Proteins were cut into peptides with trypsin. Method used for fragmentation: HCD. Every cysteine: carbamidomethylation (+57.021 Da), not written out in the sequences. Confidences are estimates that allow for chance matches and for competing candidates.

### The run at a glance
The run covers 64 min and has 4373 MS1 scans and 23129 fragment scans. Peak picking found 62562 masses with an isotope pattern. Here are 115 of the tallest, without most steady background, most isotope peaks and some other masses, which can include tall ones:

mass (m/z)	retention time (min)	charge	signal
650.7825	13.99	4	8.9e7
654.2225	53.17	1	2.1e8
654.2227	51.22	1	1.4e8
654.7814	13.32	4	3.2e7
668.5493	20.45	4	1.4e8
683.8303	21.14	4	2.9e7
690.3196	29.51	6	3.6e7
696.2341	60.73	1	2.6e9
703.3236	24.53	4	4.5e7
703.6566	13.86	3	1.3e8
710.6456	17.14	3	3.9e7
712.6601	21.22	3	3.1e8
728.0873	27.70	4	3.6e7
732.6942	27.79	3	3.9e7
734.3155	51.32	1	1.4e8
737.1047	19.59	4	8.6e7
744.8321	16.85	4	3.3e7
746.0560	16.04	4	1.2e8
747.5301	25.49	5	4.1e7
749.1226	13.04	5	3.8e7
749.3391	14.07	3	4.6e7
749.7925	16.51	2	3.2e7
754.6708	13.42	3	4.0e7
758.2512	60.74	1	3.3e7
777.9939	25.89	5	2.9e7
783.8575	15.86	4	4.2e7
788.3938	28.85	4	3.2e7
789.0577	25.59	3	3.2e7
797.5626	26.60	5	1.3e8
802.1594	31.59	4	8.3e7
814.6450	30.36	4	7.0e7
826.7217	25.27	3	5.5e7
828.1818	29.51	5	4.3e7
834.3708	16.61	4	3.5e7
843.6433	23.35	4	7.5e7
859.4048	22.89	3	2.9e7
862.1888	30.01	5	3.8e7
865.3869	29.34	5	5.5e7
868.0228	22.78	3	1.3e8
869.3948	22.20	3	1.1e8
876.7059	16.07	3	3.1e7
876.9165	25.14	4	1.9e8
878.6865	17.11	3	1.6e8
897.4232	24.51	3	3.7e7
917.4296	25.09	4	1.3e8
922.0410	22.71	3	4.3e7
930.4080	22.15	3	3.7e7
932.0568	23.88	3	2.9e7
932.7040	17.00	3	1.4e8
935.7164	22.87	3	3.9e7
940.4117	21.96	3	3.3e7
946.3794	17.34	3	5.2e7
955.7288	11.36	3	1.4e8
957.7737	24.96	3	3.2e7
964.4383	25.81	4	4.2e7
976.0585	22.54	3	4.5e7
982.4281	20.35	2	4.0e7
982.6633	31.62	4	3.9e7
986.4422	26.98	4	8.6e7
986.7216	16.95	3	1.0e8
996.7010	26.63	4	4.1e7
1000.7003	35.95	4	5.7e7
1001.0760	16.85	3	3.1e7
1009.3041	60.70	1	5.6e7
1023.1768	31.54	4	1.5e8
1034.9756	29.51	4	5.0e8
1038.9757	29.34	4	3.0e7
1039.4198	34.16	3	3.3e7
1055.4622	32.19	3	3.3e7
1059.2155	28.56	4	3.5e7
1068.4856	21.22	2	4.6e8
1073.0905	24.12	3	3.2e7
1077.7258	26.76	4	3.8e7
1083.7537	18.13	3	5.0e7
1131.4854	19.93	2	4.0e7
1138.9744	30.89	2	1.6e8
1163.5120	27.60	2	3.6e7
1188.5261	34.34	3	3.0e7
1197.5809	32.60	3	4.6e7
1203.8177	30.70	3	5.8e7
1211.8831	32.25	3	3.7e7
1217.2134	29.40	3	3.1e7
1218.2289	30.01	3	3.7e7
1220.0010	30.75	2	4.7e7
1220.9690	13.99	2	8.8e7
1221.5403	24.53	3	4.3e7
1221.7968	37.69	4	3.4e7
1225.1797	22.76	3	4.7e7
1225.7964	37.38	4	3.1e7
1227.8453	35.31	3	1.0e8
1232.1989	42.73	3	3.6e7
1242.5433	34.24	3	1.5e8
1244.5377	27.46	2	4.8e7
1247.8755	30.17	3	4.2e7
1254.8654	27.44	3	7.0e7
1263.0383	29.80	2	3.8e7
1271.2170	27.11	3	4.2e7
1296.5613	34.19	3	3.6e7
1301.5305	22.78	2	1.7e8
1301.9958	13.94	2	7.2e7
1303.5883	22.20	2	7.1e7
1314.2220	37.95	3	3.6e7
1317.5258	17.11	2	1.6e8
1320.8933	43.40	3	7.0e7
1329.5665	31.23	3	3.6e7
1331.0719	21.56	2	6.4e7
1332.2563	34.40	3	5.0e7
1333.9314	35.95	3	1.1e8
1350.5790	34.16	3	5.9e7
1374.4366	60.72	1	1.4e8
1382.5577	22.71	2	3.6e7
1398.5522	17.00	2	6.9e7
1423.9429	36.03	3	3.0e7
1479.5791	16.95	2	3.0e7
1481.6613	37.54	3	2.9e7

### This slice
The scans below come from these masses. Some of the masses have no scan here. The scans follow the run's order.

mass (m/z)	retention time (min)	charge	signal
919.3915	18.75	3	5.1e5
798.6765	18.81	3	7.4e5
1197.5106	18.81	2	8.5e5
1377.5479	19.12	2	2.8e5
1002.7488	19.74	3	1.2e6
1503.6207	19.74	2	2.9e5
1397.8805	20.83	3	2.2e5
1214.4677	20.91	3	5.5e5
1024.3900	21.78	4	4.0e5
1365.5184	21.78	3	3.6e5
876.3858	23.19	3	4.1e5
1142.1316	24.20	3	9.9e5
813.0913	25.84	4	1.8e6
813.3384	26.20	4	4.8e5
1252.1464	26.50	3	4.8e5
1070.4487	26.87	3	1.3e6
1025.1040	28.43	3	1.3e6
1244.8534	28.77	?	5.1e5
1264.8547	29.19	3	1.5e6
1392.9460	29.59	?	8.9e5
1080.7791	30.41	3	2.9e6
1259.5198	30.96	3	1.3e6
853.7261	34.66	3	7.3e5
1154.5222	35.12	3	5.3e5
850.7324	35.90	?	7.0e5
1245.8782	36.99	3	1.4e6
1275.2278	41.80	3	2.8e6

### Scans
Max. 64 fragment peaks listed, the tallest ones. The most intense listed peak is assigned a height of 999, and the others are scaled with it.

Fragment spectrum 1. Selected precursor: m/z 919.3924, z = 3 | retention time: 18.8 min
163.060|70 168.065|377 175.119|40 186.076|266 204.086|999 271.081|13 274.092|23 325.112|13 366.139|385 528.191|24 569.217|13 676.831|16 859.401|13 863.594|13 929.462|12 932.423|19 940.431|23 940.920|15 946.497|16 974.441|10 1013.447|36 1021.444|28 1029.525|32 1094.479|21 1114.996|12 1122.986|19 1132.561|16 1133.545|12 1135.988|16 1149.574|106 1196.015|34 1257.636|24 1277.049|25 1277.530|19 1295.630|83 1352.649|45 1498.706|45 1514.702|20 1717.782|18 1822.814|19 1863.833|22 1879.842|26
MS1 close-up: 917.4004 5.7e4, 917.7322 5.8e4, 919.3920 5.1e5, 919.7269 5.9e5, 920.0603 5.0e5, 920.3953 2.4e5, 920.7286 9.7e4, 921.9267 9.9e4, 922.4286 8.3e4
Proposed sequence: no peptide assigned

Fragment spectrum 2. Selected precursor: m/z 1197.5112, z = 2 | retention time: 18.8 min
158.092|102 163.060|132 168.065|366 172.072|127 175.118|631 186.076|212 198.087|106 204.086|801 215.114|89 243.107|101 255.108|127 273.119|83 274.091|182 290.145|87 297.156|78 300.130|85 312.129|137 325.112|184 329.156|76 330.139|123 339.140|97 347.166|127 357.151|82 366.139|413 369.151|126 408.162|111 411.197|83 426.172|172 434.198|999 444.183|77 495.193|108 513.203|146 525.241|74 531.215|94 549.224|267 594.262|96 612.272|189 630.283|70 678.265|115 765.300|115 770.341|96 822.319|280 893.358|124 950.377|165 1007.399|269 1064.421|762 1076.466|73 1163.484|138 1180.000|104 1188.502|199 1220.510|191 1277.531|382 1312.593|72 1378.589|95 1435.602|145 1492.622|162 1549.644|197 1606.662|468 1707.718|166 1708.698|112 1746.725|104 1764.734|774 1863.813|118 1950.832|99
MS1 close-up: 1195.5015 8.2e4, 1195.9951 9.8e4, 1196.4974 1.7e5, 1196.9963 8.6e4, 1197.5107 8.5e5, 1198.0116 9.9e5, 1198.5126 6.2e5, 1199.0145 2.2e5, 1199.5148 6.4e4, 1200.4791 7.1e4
Proposed sequence: GGGAGGSSVGTGGGGTGGVGGGAGSEDSGDR (confidence 99%)
Explained peaks: 158.09: y1-17 | 172.07: b3 | 175.12: y1 | 215.11: a4 | 243.11: b4 | 273.12: y2-17 | 290.15: y2 | 300.13: b5 | 329.16: y3-18 | 330.14: y3-17 | 339.14: b6-18 | 347.17: y3 | 357.15: b6 | 426.17: b7-18 | 434.20: y4 | 444.18: b7 | 513.20: b8-18 | 531.22: b8 | 549.22: y5 | 612.27: b9-18 | 630.28: b9 | 678.27: y6 | 765.30: y7 | 770.34: b11-18 | 822.32: y8 | 893.36: y9 | 950.38: y10 | 1007.40: y11 | 1064.42: y12 | 1076.47: y27^2 | 1163.48: y13 | 1188.50: parent-18^2 | 1220.51: y14 | 1277.53: y15 | 1312.59: b19-18 | 1378.59: y16 | 1435.60: y17 | 1492.62: y18 | 1549.64: y19 | 1606.66: y20 | 1707.72: y21 | 1746.73: y22-18 | 1764.73: y22 | 1863.81: y23 | 1950.83: y24

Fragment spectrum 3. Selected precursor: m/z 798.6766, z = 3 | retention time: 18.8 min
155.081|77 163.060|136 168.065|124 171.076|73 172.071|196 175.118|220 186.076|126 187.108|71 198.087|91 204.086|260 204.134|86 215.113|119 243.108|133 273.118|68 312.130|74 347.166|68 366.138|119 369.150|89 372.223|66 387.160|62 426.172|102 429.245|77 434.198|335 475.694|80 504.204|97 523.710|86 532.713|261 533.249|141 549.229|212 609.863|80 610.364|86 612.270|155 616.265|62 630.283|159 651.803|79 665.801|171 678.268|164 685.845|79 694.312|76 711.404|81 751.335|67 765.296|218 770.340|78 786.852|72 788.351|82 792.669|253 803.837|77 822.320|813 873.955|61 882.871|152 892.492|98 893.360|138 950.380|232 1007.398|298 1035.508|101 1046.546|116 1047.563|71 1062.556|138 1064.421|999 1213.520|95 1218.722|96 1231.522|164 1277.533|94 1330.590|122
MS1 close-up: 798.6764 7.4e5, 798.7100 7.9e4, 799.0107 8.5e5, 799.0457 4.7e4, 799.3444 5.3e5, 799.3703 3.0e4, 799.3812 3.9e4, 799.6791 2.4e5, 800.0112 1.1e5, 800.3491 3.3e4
The same neutral mass as scan 2, in a different charge state and at about the same time. The peaks in common include that scan's y6, y7, y8, y9, y10, y11, y12 and y15.
Proposed sequence: GGGAGGSSVGTGGGGTGGVGGGAGSEDSGDR (confidence 98%)
Explained peaks: 172.07: b3 | 175.12: y1 | 187.11: internal SV | 215.11: a4 | 243.11: b4 | 273.12: y2-17 | 347.17: y3 | 426.17: b7-18 | 434.20: y4 | 475.69: y10^2 | 504.20: y11^2 | 523.71: y12-18^2 | 532.71: y12^2 | 549.23: y5 | 612.27: b9-18 | 630.28: b9 | 678.27: y6 | 765.30: y7 | 770.34: b11-18 | 788.35: b11 | 792.67: parent-18^3 | 803.84: y20^2 | 822.32: y8 | 882.87: y22^2 | 893.36: y9 | 950.38: y10 | 1007.40: y11 | 1064.42: y12 | 1213.52: b18-18 | 1231.52: b18 | 1277.53: y15 | 1330.59: b19

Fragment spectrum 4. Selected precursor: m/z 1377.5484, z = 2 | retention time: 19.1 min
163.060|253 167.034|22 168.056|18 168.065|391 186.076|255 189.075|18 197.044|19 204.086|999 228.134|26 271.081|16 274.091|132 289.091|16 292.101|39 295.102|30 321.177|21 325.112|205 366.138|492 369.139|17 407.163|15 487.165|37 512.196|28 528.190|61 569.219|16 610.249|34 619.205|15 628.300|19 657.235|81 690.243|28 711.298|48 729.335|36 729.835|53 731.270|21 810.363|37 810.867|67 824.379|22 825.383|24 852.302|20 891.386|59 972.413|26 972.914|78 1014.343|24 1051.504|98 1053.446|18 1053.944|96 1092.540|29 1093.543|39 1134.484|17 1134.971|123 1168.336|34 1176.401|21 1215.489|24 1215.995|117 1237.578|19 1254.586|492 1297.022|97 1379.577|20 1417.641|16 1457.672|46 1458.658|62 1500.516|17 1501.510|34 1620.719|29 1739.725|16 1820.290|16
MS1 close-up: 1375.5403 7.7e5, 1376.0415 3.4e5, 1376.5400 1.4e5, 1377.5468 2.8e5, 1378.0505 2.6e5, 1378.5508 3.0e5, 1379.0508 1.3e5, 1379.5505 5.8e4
Proposed sequence: LNITCESSK with an N-glycan of about 1703 Da, composition not settled (confidence 90%)
Explained peaks: 168.07: ox HexNAc-2H2O | 186.08: ox HexNAc-H2O | 204.09: ox HexNAc | 228.13: b2 | 321.18: y3 | 366.14: ox HexHexNAc | 528.19: ox Hex2HexNAc | 610.25: y5 | 711.30: y6 | 729.34: Y2^2 | 729.84: Y2^2 M+1 | 810.36: Y3^2 | 810.87: Y3^2 M+1 | 824.38: y7 | 891.39: Y4^2 | 972.41: Y5^2 | 1051.50: Y0 | 1254.59: Y1 | 1457.67: Y2

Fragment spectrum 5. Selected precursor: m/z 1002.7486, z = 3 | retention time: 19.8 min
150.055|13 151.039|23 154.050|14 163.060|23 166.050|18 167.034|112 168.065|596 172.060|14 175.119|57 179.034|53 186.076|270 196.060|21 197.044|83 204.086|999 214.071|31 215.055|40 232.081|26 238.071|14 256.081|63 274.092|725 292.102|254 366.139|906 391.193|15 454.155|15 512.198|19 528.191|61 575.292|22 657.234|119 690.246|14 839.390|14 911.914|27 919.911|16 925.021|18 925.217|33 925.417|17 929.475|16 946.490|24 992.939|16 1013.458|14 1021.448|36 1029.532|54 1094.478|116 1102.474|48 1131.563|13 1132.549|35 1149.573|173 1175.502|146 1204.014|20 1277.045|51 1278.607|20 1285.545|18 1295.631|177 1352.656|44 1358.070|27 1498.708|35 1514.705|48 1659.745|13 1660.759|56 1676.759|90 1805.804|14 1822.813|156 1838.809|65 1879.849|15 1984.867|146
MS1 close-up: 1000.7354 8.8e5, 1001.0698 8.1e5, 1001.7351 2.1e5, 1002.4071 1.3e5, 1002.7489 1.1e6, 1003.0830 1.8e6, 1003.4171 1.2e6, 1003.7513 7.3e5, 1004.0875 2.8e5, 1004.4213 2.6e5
Proposed sequence: QN[Glycan:HexNAc4Hex5Fuc1NeuAc1]LTVTDR (confidence 90%)
Explained peaks: 168.07: ox HexNAc-2H2O | 175.12: y1 | 186.08: ox HexNAc-H2O | 204.09: ox HexNAc | 274.09: ox NeuAc-H2O | 292.10: ox NeuAc | 366.14: ox HexHexNAc | 391.19: y3 | 512.20: ox HexHexNAcFuc | 528.19: ox Hex2HexNAc | 575.29: Y1^2 | 657.23: ox HexHexNAcNeuAc | 919.91: Y5^2 | 946.49: Y0 | 1149.57: Y1 | 1295.63: Y1+Fuc | 1352.66: Y2 | 1498.71: Y2+Fuc | 1514.71: Y3 | 1676.76: Y4 | 1838.81: Y5

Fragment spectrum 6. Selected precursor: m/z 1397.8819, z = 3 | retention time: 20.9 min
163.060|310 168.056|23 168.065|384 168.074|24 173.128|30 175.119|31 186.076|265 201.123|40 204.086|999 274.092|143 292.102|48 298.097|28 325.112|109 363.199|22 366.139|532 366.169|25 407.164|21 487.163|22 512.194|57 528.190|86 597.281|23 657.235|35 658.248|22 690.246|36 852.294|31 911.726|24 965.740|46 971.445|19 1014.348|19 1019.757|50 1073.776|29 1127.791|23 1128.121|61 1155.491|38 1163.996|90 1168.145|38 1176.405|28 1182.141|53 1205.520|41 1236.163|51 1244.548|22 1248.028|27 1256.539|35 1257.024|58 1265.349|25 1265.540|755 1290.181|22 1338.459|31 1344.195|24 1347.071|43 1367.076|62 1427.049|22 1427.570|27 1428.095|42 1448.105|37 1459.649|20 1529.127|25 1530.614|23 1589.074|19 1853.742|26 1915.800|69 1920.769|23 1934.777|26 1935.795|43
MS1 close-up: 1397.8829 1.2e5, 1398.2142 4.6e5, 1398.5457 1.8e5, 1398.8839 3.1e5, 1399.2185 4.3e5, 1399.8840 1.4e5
Proposed sequence: TVVCHCNAESQCLYNQTSR plus an N-glycan near 1865 Da; its composition is open (confidence 90%)
Explained peaks: 168.07: ox HexNAc-2H2O | 173.13: a2 | 175.12: y1 | 186.08: ox HexNAc-H2O | 201.12: b2 | 204.09: ox HexNAc | 298.10: internal CH | 363.20: y3 | 366.14: ox HexHexNAc | 528.19: ox Hex2HexNAc | 597.28: b5 | 911.73: Y2^3 | 965.74: Y3^3 | 1019.76: Y4^3 | 1073.78: Y5^3 | 1164.00: Y0^2 | 1265.54: Y1^2 | 1367.08: Y2^2 | 1448.11: Y3^2 | 1529.13: Y4^2

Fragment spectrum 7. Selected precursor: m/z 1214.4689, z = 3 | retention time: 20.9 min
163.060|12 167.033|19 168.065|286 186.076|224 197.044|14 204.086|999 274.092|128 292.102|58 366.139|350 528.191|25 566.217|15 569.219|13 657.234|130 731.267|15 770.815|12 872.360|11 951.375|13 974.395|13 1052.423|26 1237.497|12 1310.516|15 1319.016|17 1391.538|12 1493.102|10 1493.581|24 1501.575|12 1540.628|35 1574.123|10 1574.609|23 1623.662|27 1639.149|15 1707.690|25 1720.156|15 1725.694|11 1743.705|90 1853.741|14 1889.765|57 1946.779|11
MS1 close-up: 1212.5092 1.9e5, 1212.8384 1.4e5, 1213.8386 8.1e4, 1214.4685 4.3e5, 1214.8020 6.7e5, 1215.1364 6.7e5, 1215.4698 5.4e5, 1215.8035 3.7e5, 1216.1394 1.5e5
Proposed sequence: N[Glycan:HexNAc5Hex4Fuc1NeuAc1]CTITANAECACR (confidence 90%)
Explained peaks: 168.07: ox HexNAc-2H2O | 186.08: ox HexNAc-H2O | 204.09: ox HexNAc | 274.09: ox NeuAc-H2O | 292.10: ox NeuAc | 366.14: ox HexHexNAc | 528.19: ox Hex2HexNAc | 566.22: y4 | 657.23: ox HexHexNAcNeuAc | 770.82: Y0^2 | 872.36: Y1^2 | 951.38: y8 | 1052.42: y9 | 1540.63: Y0 | 1743.71: Y1 | 1889.77: Y1+Fuc | 1946.78: Y2

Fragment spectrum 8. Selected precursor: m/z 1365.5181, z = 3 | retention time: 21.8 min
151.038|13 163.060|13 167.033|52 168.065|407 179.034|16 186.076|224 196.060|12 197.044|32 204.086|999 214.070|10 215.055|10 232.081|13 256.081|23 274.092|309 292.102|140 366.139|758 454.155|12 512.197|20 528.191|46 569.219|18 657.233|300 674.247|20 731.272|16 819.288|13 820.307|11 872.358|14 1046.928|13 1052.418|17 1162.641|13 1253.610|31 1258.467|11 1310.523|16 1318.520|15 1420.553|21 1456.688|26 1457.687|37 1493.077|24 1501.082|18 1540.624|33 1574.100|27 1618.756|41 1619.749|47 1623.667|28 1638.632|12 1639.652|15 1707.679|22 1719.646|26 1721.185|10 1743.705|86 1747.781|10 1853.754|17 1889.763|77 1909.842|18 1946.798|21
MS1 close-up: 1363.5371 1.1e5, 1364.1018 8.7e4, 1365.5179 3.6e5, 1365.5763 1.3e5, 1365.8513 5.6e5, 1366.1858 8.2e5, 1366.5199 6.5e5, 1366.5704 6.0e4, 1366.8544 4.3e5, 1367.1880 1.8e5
Proposed sequence: unidentified

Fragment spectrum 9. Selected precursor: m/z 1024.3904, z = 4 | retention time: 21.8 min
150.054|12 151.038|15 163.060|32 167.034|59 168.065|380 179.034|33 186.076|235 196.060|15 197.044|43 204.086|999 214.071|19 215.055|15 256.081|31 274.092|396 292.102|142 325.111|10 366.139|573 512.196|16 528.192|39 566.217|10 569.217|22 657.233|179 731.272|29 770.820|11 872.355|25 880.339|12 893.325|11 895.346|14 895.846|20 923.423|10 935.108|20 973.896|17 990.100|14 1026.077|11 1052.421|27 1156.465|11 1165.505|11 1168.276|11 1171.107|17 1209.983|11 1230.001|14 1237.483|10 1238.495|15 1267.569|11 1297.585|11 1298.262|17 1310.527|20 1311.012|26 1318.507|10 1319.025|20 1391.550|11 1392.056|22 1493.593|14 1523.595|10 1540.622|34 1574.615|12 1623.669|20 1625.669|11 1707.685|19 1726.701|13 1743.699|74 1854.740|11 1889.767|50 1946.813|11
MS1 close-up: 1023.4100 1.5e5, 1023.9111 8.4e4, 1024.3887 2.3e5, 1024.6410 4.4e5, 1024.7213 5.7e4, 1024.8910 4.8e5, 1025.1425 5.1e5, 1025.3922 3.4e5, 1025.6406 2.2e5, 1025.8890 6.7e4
Proposed sequence: N[Glycan:HexNAc5Hex5Fuc1NeuAc2]CTITANAECACR (confidence 90%)
Explained peaks: 168.07: ox HexNAc-2H2O | 186.08: ox HexNAc-H2O | 204.09: ox HexNAc | 274.09: ox NeuAc-H2O | 292.10: ox NeuAc | 366.14: ox HexHexNAc | 512.20: ox HexHexNAcFuc | 528.19: ox Hex2HexNAc | 566.22: y4 | 657.23: ox HexHexNAcNeuAc | 770.82: Y0^2 | 872.36: Y1^2 | 880.34: y7 | 973.90: Y2^2 | 1052.42: y9 | 1165.51: y10 | 1540.62: Y0 | 1743.70: Y1 | 1889.77: Y1+Fuc | 1946.81: Y2

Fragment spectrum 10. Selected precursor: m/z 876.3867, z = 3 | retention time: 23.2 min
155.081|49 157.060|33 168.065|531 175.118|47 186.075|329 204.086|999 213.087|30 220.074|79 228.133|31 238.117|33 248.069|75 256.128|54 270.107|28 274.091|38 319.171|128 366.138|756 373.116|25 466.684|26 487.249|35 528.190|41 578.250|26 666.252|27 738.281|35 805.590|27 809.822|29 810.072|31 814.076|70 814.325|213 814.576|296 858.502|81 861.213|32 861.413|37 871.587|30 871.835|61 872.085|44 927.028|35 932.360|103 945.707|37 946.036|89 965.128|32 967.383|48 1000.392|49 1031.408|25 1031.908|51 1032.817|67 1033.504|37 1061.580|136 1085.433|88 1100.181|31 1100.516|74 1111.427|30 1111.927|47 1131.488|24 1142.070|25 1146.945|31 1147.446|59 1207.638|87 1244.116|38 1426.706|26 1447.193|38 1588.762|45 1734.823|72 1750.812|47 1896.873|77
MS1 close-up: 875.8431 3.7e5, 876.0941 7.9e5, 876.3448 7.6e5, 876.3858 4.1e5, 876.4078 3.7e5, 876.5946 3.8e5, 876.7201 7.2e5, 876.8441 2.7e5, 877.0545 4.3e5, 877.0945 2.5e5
Proposed sequence: unassigned

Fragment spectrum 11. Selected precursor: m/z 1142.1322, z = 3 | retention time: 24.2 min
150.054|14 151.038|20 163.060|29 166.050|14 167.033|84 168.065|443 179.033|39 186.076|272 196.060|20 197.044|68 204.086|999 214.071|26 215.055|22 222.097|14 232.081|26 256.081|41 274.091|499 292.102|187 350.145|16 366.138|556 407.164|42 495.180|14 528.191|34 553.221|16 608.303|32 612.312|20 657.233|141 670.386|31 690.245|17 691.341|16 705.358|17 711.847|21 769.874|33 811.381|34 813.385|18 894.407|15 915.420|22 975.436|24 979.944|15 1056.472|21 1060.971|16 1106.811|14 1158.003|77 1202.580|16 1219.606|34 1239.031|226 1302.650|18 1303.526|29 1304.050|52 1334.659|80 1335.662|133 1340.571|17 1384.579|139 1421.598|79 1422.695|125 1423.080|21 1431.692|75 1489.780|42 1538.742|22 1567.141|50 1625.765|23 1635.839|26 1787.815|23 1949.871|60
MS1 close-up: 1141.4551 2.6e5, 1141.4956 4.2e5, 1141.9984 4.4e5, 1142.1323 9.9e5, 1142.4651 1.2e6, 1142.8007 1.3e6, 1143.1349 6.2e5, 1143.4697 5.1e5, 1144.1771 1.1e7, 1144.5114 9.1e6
Proposed sequence: no confident match

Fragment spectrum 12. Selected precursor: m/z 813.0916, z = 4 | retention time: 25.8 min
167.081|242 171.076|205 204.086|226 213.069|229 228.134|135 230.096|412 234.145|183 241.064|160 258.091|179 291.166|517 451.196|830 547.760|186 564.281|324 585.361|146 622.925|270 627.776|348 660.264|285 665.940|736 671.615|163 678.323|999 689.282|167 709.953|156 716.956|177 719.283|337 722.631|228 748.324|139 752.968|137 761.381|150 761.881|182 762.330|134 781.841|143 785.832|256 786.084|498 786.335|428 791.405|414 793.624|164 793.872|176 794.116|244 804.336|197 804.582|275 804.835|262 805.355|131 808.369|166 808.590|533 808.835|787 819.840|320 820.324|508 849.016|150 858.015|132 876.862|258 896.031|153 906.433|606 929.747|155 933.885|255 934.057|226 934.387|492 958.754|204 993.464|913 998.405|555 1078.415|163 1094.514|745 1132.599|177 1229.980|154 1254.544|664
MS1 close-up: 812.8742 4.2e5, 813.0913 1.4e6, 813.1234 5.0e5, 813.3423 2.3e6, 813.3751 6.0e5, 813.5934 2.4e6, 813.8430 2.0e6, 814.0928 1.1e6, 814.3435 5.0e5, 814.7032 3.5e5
Proposed sequence: CPPGFTQHHTSCIDNNECTSDINLCGSK (confidence 99%)
Explained peaks: 228.13: internal IN | 230.10: a2 | 234.15: y2 | 258.09: b2 | 291.17: y3 | 451.20: y4 | 547.76: y10^2 | 564.28: y5 | 622.93: b16^3 | 627.78: y11^2 | 665.94: b17^3 | 678.32: y6 | 719.28: b18^3 | 752.97: b19^3 | 762.33: b13^2 | 791.41: y7 | 808.59: parent-18^4 | 808.84: parent-17^4 | 819.84: b14^2 | 820.32: b21^3 | 858.02: b22^3 | 876.86: b15^2 | 896.03: b23^3 | 906.43: y8 | 933.89: b16^2 | 934.39: b16^2 M+1 | 993.46: y9 | 998.41: b17^2 | 1078.42: b18^2 | 1094.51: y10 | 1229.98: b21^2 | 1254.54: y11

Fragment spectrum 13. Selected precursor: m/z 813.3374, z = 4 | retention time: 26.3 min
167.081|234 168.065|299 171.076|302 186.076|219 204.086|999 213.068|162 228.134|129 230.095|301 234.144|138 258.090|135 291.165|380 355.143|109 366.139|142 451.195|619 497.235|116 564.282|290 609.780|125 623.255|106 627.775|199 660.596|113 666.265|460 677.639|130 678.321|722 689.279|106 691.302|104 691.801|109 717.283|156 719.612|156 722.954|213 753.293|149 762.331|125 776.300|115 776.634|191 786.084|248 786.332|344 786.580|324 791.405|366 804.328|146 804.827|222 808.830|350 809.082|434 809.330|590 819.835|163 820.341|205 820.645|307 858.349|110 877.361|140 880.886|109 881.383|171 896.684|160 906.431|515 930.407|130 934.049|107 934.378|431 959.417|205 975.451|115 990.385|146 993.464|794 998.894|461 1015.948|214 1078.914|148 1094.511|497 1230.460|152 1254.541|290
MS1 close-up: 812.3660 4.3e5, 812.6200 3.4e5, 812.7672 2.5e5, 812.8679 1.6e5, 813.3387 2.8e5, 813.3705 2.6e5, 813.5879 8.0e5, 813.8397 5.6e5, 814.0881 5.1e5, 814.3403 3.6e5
Against scan 12, this peptide measures about 0.98 Da heavier. Recurring here: that scan's y5, y6, y7, y8, y9, y10, y11 and y11^2. Moved by the same mass, divided by the ion's charge: scan 12's b15^2 to 877.36, b16^2 to 934.38, b16^3 to 623.26, b17^2 to 998.89, b17^3 to 666.27.
Proposed sequence: CPPGFTQHHTSCIDN[Deamidated]NECTSDINLCGSK (confidence 70%); CPPGFTQHHTSCIDNN[Deamidated]ECTSDINLCGSK (confidence 20%)
Explained peaks, taking the likeliest candidate: 228.13: internal IN | 230.10: a2 | 234.14: y2 | 258.09: b2 | 291.17: y3 | 355.14: b3 | 451.20: y4 | 497.24: y9^2 | 564.28: y5 | 623.26: b16^3 | 627.78: y11^2 | 666.27: b17^3 | 678.32: y6 | 719.61: b18^3 | 753.29: b19^3 | 762.33: b13^2 | 791.41: y7 | 808.83: parent-18^4 | 809.08: parent-17^4 | 809.33: parent-17^4 M+1 | 819.84: b14^2 | 820.34: b14^2 M+1 | 820.65: b21^3 | 877.36: b15^2 | 906.43: y8 | 934.05: b24^3 | 934.38: b16^2 | 975.45: y9-18 | 990.39: b17-17^2 | 993.46: y9 | 998.89: b17^2 | 1078.91: b18^2 | 1094.51: y10 | 1230.46: b21^2 | 1254.54: y11

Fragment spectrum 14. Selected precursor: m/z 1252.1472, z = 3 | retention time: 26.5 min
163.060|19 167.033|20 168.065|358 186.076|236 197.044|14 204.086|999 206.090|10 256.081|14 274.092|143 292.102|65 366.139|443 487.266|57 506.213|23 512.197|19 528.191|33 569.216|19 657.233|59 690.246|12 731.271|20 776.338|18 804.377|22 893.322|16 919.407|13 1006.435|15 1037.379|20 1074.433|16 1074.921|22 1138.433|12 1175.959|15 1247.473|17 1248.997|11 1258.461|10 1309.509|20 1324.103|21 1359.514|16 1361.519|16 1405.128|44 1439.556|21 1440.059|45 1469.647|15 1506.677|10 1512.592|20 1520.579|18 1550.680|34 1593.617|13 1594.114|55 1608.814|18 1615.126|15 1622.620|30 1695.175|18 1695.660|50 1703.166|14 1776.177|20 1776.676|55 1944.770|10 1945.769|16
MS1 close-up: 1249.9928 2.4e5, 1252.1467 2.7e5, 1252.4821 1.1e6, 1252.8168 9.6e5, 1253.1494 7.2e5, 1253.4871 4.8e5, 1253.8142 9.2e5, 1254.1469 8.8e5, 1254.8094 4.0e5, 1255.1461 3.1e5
Proposed sequence: none found

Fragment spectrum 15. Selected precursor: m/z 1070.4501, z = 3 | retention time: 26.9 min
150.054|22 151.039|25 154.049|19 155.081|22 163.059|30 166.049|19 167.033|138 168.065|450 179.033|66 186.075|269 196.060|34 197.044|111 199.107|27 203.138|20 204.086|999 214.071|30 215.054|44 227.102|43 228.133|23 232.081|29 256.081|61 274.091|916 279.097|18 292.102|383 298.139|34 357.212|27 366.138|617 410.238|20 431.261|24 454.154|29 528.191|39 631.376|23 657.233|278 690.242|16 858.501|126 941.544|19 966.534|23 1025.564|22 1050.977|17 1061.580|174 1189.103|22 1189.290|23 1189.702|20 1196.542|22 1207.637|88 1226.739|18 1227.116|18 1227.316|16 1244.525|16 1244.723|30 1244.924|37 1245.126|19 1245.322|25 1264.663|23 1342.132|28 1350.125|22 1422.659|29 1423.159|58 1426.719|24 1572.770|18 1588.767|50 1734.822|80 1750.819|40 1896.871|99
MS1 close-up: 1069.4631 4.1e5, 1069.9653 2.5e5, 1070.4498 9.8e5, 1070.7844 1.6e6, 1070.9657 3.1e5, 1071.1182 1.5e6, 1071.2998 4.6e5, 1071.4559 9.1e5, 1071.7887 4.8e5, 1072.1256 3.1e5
Proposed sequence: N[Glycan:HexNAc4Hex5Fuc1NeuAc2]LSIQVGK (confidence 90%)
Explained peaks: 168.07: ox HexNAc-2H2O | 186.08: ox HexNAc-H2O | 204.09: ox HexNAc | 228.13: b2 | 274.09: ox NeuAc-H2O | 292.10: ox NeuAc | 298.14: b3-17 | 366.14: ox HexHexNAc | 410.24: b4-18 | 431.26: y4 | 528.19: ox Hex2HexNAc | 631.38: y6 | 657.23: ox HexHexNAcNeuAc | 858.50: Y0 | 1061.58: Y1 | 1207.64: Y1+Fuc | 1264.66: Y2 | 1426.72: Y3 | 1588.77: Y4 | 1750.82: Y5

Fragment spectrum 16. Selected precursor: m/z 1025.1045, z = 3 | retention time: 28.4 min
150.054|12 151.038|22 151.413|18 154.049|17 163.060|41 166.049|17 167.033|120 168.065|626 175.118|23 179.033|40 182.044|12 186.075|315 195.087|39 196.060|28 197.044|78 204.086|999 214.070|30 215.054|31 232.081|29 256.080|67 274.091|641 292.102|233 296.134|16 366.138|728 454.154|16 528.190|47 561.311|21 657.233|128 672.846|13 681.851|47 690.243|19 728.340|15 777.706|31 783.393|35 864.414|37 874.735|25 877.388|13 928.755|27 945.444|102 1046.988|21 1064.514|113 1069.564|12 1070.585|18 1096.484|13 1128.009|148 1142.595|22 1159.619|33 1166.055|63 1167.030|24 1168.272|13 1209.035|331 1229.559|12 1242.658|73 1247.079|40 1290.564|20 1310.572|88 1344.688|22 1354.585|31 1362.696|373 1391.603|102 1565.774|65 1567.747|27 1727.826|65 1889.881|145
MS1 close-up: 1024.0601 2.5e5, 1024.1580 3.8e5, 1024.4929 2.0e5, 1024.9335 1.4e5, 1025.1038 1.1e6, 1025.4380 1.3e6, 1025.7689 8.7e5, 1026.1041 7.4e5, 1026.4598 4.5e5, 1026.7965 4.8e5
Proposed sequence: GHTLTLN[Glycan:HexNAc4Hex5NeuAc1]FTR (confidence 90%)
Explained peaks: 168.07: ox HexNAc-2H2O | 175.12: y1 | 186.08: ox HexNAc-H2O | 195.09: b2 | 204.09: ox HexNAc | 274.09: ox NeuAc-H2O | 292.10: ox NeuAc | 296.13: b3 | 366.14: ox HexHexNAc | 528.19: ox Hex2HexNAc | 657.23: ox HexHexNAcNeuAc | 681.85: Y1^2 | 783.39: Y2^2 | 864.41: Y3^2 | 945.44: Y4^2 | 1159.62: Y0 | 1362.70: Y1 | 1565.77: Y2 | 1727.83: Y3 | 1889.88: Y4

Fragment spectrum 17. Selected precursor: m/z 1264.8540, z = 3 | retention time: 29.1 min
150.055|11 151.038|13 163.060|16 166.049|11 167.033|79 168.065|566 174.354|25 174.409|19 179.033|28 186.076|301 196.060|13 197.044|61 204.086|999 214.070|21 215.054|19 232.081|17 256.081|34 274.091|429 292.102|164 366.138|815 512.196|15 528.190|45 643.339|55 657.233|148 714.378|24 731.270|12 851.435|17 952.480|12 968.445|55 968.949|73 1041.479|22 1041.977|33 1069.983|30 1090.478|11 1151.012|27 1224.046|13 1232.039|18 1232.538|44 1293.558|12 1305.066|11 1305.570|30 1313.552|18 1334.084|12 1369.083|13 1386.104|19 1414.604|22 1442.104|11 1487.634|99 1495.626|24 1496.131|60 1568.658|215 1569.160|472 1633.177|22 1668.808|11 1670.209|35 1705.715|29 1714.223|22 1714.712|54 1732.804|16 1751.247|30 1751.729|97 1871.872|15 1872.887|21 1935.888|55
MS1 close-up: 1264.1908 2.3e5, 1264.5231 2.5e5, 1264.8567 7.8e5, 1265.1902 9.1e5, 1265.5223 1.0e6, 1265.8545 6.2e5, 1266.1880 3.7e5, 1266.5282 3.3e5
Proposed sequence: SFM[Oxidation]VN[Glycan:HexNAc4Hex5Fuc1NeuAc1]WTHAPGNVEK (confidence 90%)
Explained peaks: 168.07: ox HexNAc-2H2O | 186.08: ox HexNAc-H2O | 204.09: ox HexNAc | 274.09: ox NeuAc-H2O | 292.10: ox NeuAc | 366.14: ox HexHexNAc | 512.20: ox HexHexNAcFuc | 528.19: ox Hex2HexNAc | 643.34: y6 | 657.23: ox HexHexNAcNeuAc | 714.38: y7 | 851.44: y8 | 952.48: y9 | 968.45: Y1^2 | 968.95: Y1^2 M+1 | 1041.48: Y1+Fuc^2 | 1041.98: Y1+Fuc^2 M+1 | 1069.98: Y2^2 | 1090.48: b9 | 1151.01: Y3^2 | 1232.04: Y4^2 | 1232.54: Y4^2 M+1 | 1732.80: Y0 | 1935.89: Y1

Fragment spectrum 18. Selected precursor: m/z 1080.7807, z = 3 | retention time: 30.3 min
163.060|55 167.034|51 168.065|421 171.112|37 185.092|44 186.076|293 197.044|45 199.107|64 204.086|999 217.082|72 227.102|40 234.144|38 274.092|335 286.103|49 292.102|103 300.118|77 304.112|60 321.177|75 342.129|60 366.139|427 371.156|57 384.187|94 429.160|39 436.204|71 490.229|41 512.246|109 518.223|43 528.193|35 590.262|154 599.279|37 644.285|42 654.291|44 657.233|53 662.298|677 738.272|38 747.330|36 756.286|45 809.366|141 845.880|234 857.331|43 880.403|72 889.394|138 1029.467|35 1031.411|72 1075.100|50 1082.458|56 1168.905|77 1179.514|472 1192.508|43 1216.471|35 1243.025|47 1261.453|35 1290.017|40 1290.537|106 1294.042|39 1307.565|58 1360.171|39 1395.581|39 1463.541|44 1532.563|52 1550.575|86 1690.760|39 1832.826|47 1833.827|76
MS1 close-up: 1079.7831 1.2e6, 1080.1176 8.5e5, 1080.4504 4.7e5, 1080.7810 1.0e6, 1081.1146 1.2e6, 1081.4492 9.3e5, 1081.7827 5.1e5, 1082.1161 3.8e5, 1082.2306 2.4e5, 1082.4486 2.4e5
Proposed sequence: TDSFSSMTSDSDTTSPTGQQPSDAFPEDSSK (confidence 99%)
Explained peaks: 171.11: internal PT-28 | 185.09: internal SP | 199.11: internal PT | 217.08: b2 | 227.10: internal PE | 234.14: y2 | 286.10: b3-18 | 300.12: internal PSD | 304.11: b3 | 321.18: y3 | 342.13: internal PED | 371.16: internal PSDA | 384.19: internal PTGQ | 429.16: internal PEDS | 436.20: y4 | 512.25: internal PTGQQ | 518.22: internal PSDAF | 590.26: y11^2 | 644.29: y6-18 | 654.29: y12^2 | 662.30: y6 | 738.27: b7-18 | 756.29: b7 | 809.37: y7 | 845.88: y16^2 | 857.33: b8 | 880.40: y8 | 889.39: y17^2 | 1075.10: parent-17^3 | 1082.46: y10 | 1179.51: y11 | 1192.51: y23^2 | 1243.03: y24^2 | 1261.45: b12 | 1290.54: y12-17 | 1307.57: y12 | 1395.58: y27^2 | 1463.54: b14 | 1532.56: b15-18 | 1550.58: b15 | 1690.76: y16

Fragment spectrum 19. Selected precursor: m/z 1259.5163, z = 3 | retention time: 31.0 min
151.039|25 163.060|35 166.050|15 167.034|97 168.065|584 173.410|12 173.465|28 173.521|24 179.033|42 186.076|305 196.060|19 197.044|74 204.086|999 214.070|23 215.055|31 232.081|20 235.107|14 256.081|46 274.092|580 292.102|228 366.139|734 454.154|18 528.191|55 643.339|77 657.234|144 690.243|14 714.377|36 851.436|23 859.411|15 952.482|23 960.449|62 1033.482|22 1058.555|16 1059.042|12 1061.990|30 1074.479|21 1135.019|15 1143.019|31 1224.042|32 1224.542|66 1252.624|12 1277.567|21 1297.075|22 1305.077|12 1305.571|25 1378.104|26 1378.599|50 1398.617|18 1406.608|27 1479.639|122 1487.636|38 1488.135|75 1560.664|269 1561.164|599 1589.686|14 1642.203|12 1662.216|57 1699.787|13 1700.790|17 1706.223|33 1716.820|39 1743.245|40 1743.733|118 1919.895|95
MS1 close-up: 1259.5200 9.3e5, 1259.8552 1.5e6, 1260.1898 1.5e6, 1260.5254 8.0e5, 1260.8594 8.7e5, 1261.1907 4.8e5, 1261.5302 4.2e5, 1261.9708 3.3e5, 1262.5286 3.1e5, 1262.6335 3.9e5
Proposed sequence: SFMVN[Glycan:HexNAc4Hex5Fuc1NeuAc1]WTHAPGNVEK (confidence 90%)
Explained peaks: 168.07: ox HexNAc-2H2O | 186.08: ox HexNAc-H2O | 204.09: ox HexNAc | 235.11: b2 | 274.09: ox NeuAc-H2O | 292.10: ox NeuAc | 366.14: ox HexHexNAc | 528.19: ox Hex2HexNAc | 643.34: y6 | 657.23: ox HexHexNAcNeuAc | 714.38: y7 | 851.44: y8 | 952.48: y9 | 960.45: Y1^2 | 1033.48: Y1+Fuc^2 | 1061.99: Y2^2 | 1074.48: b9 | 1135.02: Y2+Fuc^2 | 1143.02: Y3^2 | 1224.04: Y4^2 | 1224.54: Y4^2 M+1 | 1305.08: Y5^2 | 1305.57: Y5^2 M+1 | 1716.82: Y0 | 1919.90: Y1

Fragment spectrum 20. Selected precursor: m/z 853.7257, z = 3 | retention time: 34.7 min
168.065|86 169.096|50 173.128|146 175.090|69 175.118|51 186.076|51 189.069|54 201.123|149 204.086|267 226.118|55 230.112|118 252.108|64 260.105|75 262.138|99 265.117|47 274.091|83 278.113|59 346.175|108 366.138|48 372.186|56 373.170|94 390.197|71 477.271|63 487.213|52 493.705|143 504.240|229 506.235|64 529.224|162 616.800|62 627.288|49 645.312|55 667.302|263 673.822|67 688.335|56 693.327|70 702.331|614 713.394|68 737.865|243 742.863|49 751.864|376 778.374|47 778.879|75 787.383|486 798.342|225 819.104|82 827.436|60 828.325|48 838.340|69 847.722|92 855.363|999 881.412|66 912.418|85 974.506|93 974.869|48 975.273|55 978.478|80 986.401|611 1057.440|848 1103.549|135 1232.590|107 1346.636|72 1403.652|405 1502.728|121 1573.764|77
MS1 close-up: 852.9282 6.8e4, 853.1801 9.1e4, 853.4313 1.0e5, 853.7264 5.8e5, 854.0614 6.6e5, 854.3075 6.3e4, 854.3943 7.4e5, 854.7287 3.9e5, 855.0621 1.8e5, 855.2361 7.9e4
Proposed sequence: VTYLVHNFEEGGGVAMGMYNQDK (confidence 99%)
Explained peaks: 173.13: a2 | 189.07: internal MG | 201.12: b2 | 252.11: internal HN | 260.11: internal AMG | 262.14: y2 | 265.12: internal TY | 278.11: internal YN | 346.18: b3-18 | 372.19: y3-18 | 373.17: y3-17 | 390.20: y3 | 477.27: b4 | 487.21: y4-17 | 493.71: y8^2 | 504.24: y4 | 529.22: y9^2 | 616.80: b10^2 | 645.31: b11^2 | 667.30: y5 | 673.82: b12^2 | 693.33: b13-18^2 | 702.33: b13^2 | 713.39: b6 | 742.86: b14-18^2 | 751.86: b14^2 | 778.37: b15-18^2 | 778.88: b15-18^2 M+1 | 787.38: b15^2 | 798.34: y6 | 827.44: b7 | 838.34: y7-17 | 847.72: parent-18^3 | 855.36: y7 | 881.41: b17^2 | 974.51: b8 | 986.40: y8 | 1057.44: y9 | 1103.55: b9 | 1232.59: b10 | 1346.64: b12 | 1403.65: b13 | 1502.73: b14 | 1573.76: b15

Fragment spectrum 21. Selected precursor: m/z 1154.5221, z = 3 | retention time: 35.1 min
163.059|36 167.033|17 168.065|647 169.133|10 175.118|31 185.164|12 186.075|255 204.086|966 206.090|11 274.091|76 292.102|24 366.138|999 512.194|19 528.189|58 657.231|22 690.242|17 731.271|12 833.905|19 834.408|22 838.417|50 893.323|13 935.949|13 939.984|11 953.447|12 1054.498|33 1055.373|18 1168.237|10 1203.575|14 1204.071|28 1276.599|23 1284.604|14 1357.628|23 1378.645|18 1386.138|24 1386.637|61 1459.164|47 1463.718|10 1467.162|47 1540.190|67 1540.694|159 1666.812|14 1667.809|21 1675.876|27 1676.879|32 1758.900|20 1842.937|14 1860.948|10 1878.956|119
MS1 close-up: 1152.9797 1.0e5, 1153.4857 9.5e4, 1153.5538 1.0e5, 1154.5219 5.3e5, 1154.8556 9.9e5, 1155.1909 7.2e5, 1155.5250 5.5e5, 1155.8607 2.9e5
Proposed sequence: VLPVNVTDYCQLVR, glycosylated (about 1785 Da of glycan, composition uncertain), taking the precursor as the M+1 isotope peak (confidence 90%)
Explained peaks: 168.07: ox HexNAc-2H2O | 175.12: y1 | 185.16: a2 | 186.08: ox HexNAc-H2O | 204.09: ox HexNAc | 366.14: ox HexHexNAc | 528.19: ox Hex2HexNAc | 838.42: y6 | 939.98: Y1^2 | 953.45: y7 | 1054.50: y8 | 1203.58: Y4^2 | 1204.07: Y4^2 M+1 | 1284.60: Y5^2 | 1463.72: y12 | 1675.88: Y0 | 1676.88: Y0 M+1 | 1878.96: Y1

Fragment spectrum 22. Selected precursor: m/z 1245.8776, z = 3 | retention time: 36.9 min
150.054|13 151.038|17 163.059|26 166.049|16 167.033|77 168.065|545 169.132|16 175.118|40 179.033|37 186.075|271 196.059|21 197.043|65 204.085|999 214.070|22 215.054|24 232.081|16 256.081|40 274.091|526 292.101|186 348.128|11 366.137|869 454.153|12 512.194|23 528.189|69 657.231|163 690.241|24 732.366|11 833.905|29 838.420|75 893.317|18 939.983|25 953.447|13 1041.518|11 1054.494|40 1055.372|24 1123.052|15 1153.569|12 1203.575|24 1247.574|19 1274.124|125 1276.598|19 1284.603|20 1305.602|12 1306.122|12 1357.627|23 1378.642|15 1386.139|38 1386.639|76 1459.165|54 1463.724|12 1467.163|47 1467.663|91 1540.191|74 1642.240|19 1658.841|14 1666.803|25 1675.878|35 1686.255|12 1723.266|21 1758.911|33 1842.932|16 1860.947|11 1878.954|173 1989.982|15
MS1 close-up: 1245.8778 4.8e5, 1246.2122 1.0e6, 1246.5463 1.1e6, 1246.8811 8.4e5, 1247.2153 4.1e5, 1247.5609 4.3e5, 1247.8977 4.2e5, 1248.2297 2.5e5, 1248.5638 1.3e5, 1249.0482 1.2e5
Proposed sequence: VLPVN[Glycan:HexNAc4Hex5Fuc1NeuAc1]VTDYCQLVR (confidence 90%)
Explained peaks: 168.07: ox HexNAc-2H2O | 175.12: y1 | 186.08: ox HexNAc-H2O | 204.09: ox HexNAc | 274.09: ox NeuAc-H2O | 292.10: ox NeuAc | 366.14: ox HexHexNAc | 512.19: ox HexHexNAcFuc | 528.19: ox Hex2HexNAc | 657.23: ox HexHexNAcNeuAc | 732.37: y12^2 | 838.42: y6 | 939.98: Y1^2 | 953.45: y7 | 1041.52: Y2^2 | 1054.49: y8 | 1153.57: y9 | 1203.58: Y4^2 | 1284.60: Y5^2 | 1463.72: y12 | 1675.88: Y0 | 1878.95: Y1

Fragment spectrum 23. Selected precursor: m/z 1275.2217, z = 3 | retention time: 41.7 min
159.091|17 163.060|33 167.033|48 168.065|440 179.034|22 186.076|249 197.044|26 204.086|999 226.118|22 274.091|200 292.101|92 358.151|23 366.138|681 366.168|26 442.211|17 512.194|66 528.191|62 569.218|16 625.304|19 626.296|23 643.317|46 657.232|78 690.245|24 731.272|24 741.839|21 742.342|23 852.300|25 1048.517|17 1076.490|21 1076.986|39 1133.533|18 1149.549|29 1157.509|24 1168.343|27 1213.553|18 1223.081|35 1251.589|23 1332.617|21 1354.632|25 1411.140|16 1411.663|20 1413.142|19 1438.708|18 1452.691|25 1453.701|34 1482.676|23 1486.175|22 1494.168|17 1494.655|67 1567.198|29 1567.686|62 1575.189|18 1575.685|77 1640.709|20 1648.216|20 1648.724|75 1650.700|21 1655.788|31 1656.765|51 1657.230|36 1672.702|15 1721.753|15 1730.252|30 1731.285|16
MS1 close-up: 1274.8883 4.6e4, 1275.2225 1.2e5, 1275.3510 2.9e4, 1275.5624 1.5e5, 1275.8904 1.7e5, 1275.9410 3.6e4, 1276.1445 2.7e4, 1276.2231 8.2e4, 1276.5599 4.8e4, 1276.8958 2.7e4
Proposed sequence: GDQDAGACEVN[Deamidated]PLACLPQAAACAPDLPAFSHGGFSHN (confidence 50%); GDQDAGACEVNPLACLPQ[Deamidated]AAACAPDLPAFSHGGFSHN (confidence 5%)
Explained peaks, taking the likeliest candidate: 741.84: y14^2 | 742.34: y14^2 M+1 | 1076.49: y21^2 | 1076.99: y21^2 M+1 | 1157.51: y11 | 1411.14: y27^2 | 1482.68: y14 | 1640.71: y31^2 | 1672.70: b16

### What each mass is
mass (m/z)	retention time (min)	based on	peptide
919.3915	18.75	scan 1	unlabelled
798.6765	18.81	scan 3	GGGAGGSSVGTGGGGTGGVGGGAGSEDSGDR
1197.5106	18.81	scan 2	GGGAGGSSVGTGGGGTGGVGGGAGSEDSGDR
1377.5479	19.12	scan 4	LNITCESSK with an N-glycan of about 1703 Da, composition not settled
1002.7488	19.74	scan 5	QN[Glycan:HexNAc4Hex5Fuc1NeuAc1]LTVTDR
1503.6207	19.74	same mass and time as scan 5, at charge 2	QN[Glycan:HexNAc4Hex5Fuc1NeuAc1]LTVTDR
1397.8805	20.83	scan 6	TVVCHCNAESQCLYNQTSR plus an N-glycan near 1865 Da; its composition is open
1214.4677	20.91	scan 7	N[Glycan:HexNAc5Hex4Fuc1NeuAc1]CTITANAECACR
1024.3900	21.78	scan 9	N[Glycan:HexNAc5Hex5Fuc1NeuAc2]CTITANAECACR
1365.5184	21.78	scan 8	unlabelled
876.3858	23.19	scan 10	unlabelled
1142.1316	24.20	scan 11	unlabelled
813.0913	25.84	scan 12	CPPGFTQHHTSCIDNNECTSDINLCGSK
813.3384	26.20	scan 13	CPPGFTQHHTSCIDN[Deamidated]NECTSDINLCGSK (site uncertain)
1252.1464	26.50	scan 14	unlabelled
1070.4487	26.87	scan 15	N[Glycan:HexNAc4Hex5Fuc1NeuAc2]LSIQVGK
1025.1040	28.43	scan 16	GHTLTLN[Glycan:HexNAc4Hex5NeuAc1]FTR
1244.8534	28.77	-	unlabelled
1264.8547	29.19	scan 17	SFM[Oxidation]VN[Glycan:HexNAc4Hex5Fuc1NeuAc1]WTHAPGNVEK
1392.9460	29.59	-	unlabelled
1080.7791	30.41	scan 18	TDSFSSMTSDSDTTSPTGQQPSDAFPEDSSK
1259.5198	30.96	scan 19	SFMVN[Glycan:HexNAc4Hex5Fuc1NeuAc1]WTHAPGNVEK
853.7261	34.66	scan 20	VTYLVHNFEEGGGVAMGMYNQDK
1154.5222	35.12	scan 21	VLPVNVTDYCQLVR plus an N-glycan near 1785 Da; its composition is open, taking the precursor as the M+1 isotope peak
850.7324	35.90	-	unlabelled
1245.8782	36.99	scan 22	VLPVN[Glycan:HexNAc4Hex5Fuc1NeuAc1]VTDYCQLVR
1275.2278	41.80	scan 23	GDQDAGACEVN[Deamidated]PLACLPQAAACAPDLPAFSHGGFSHN (uncertain)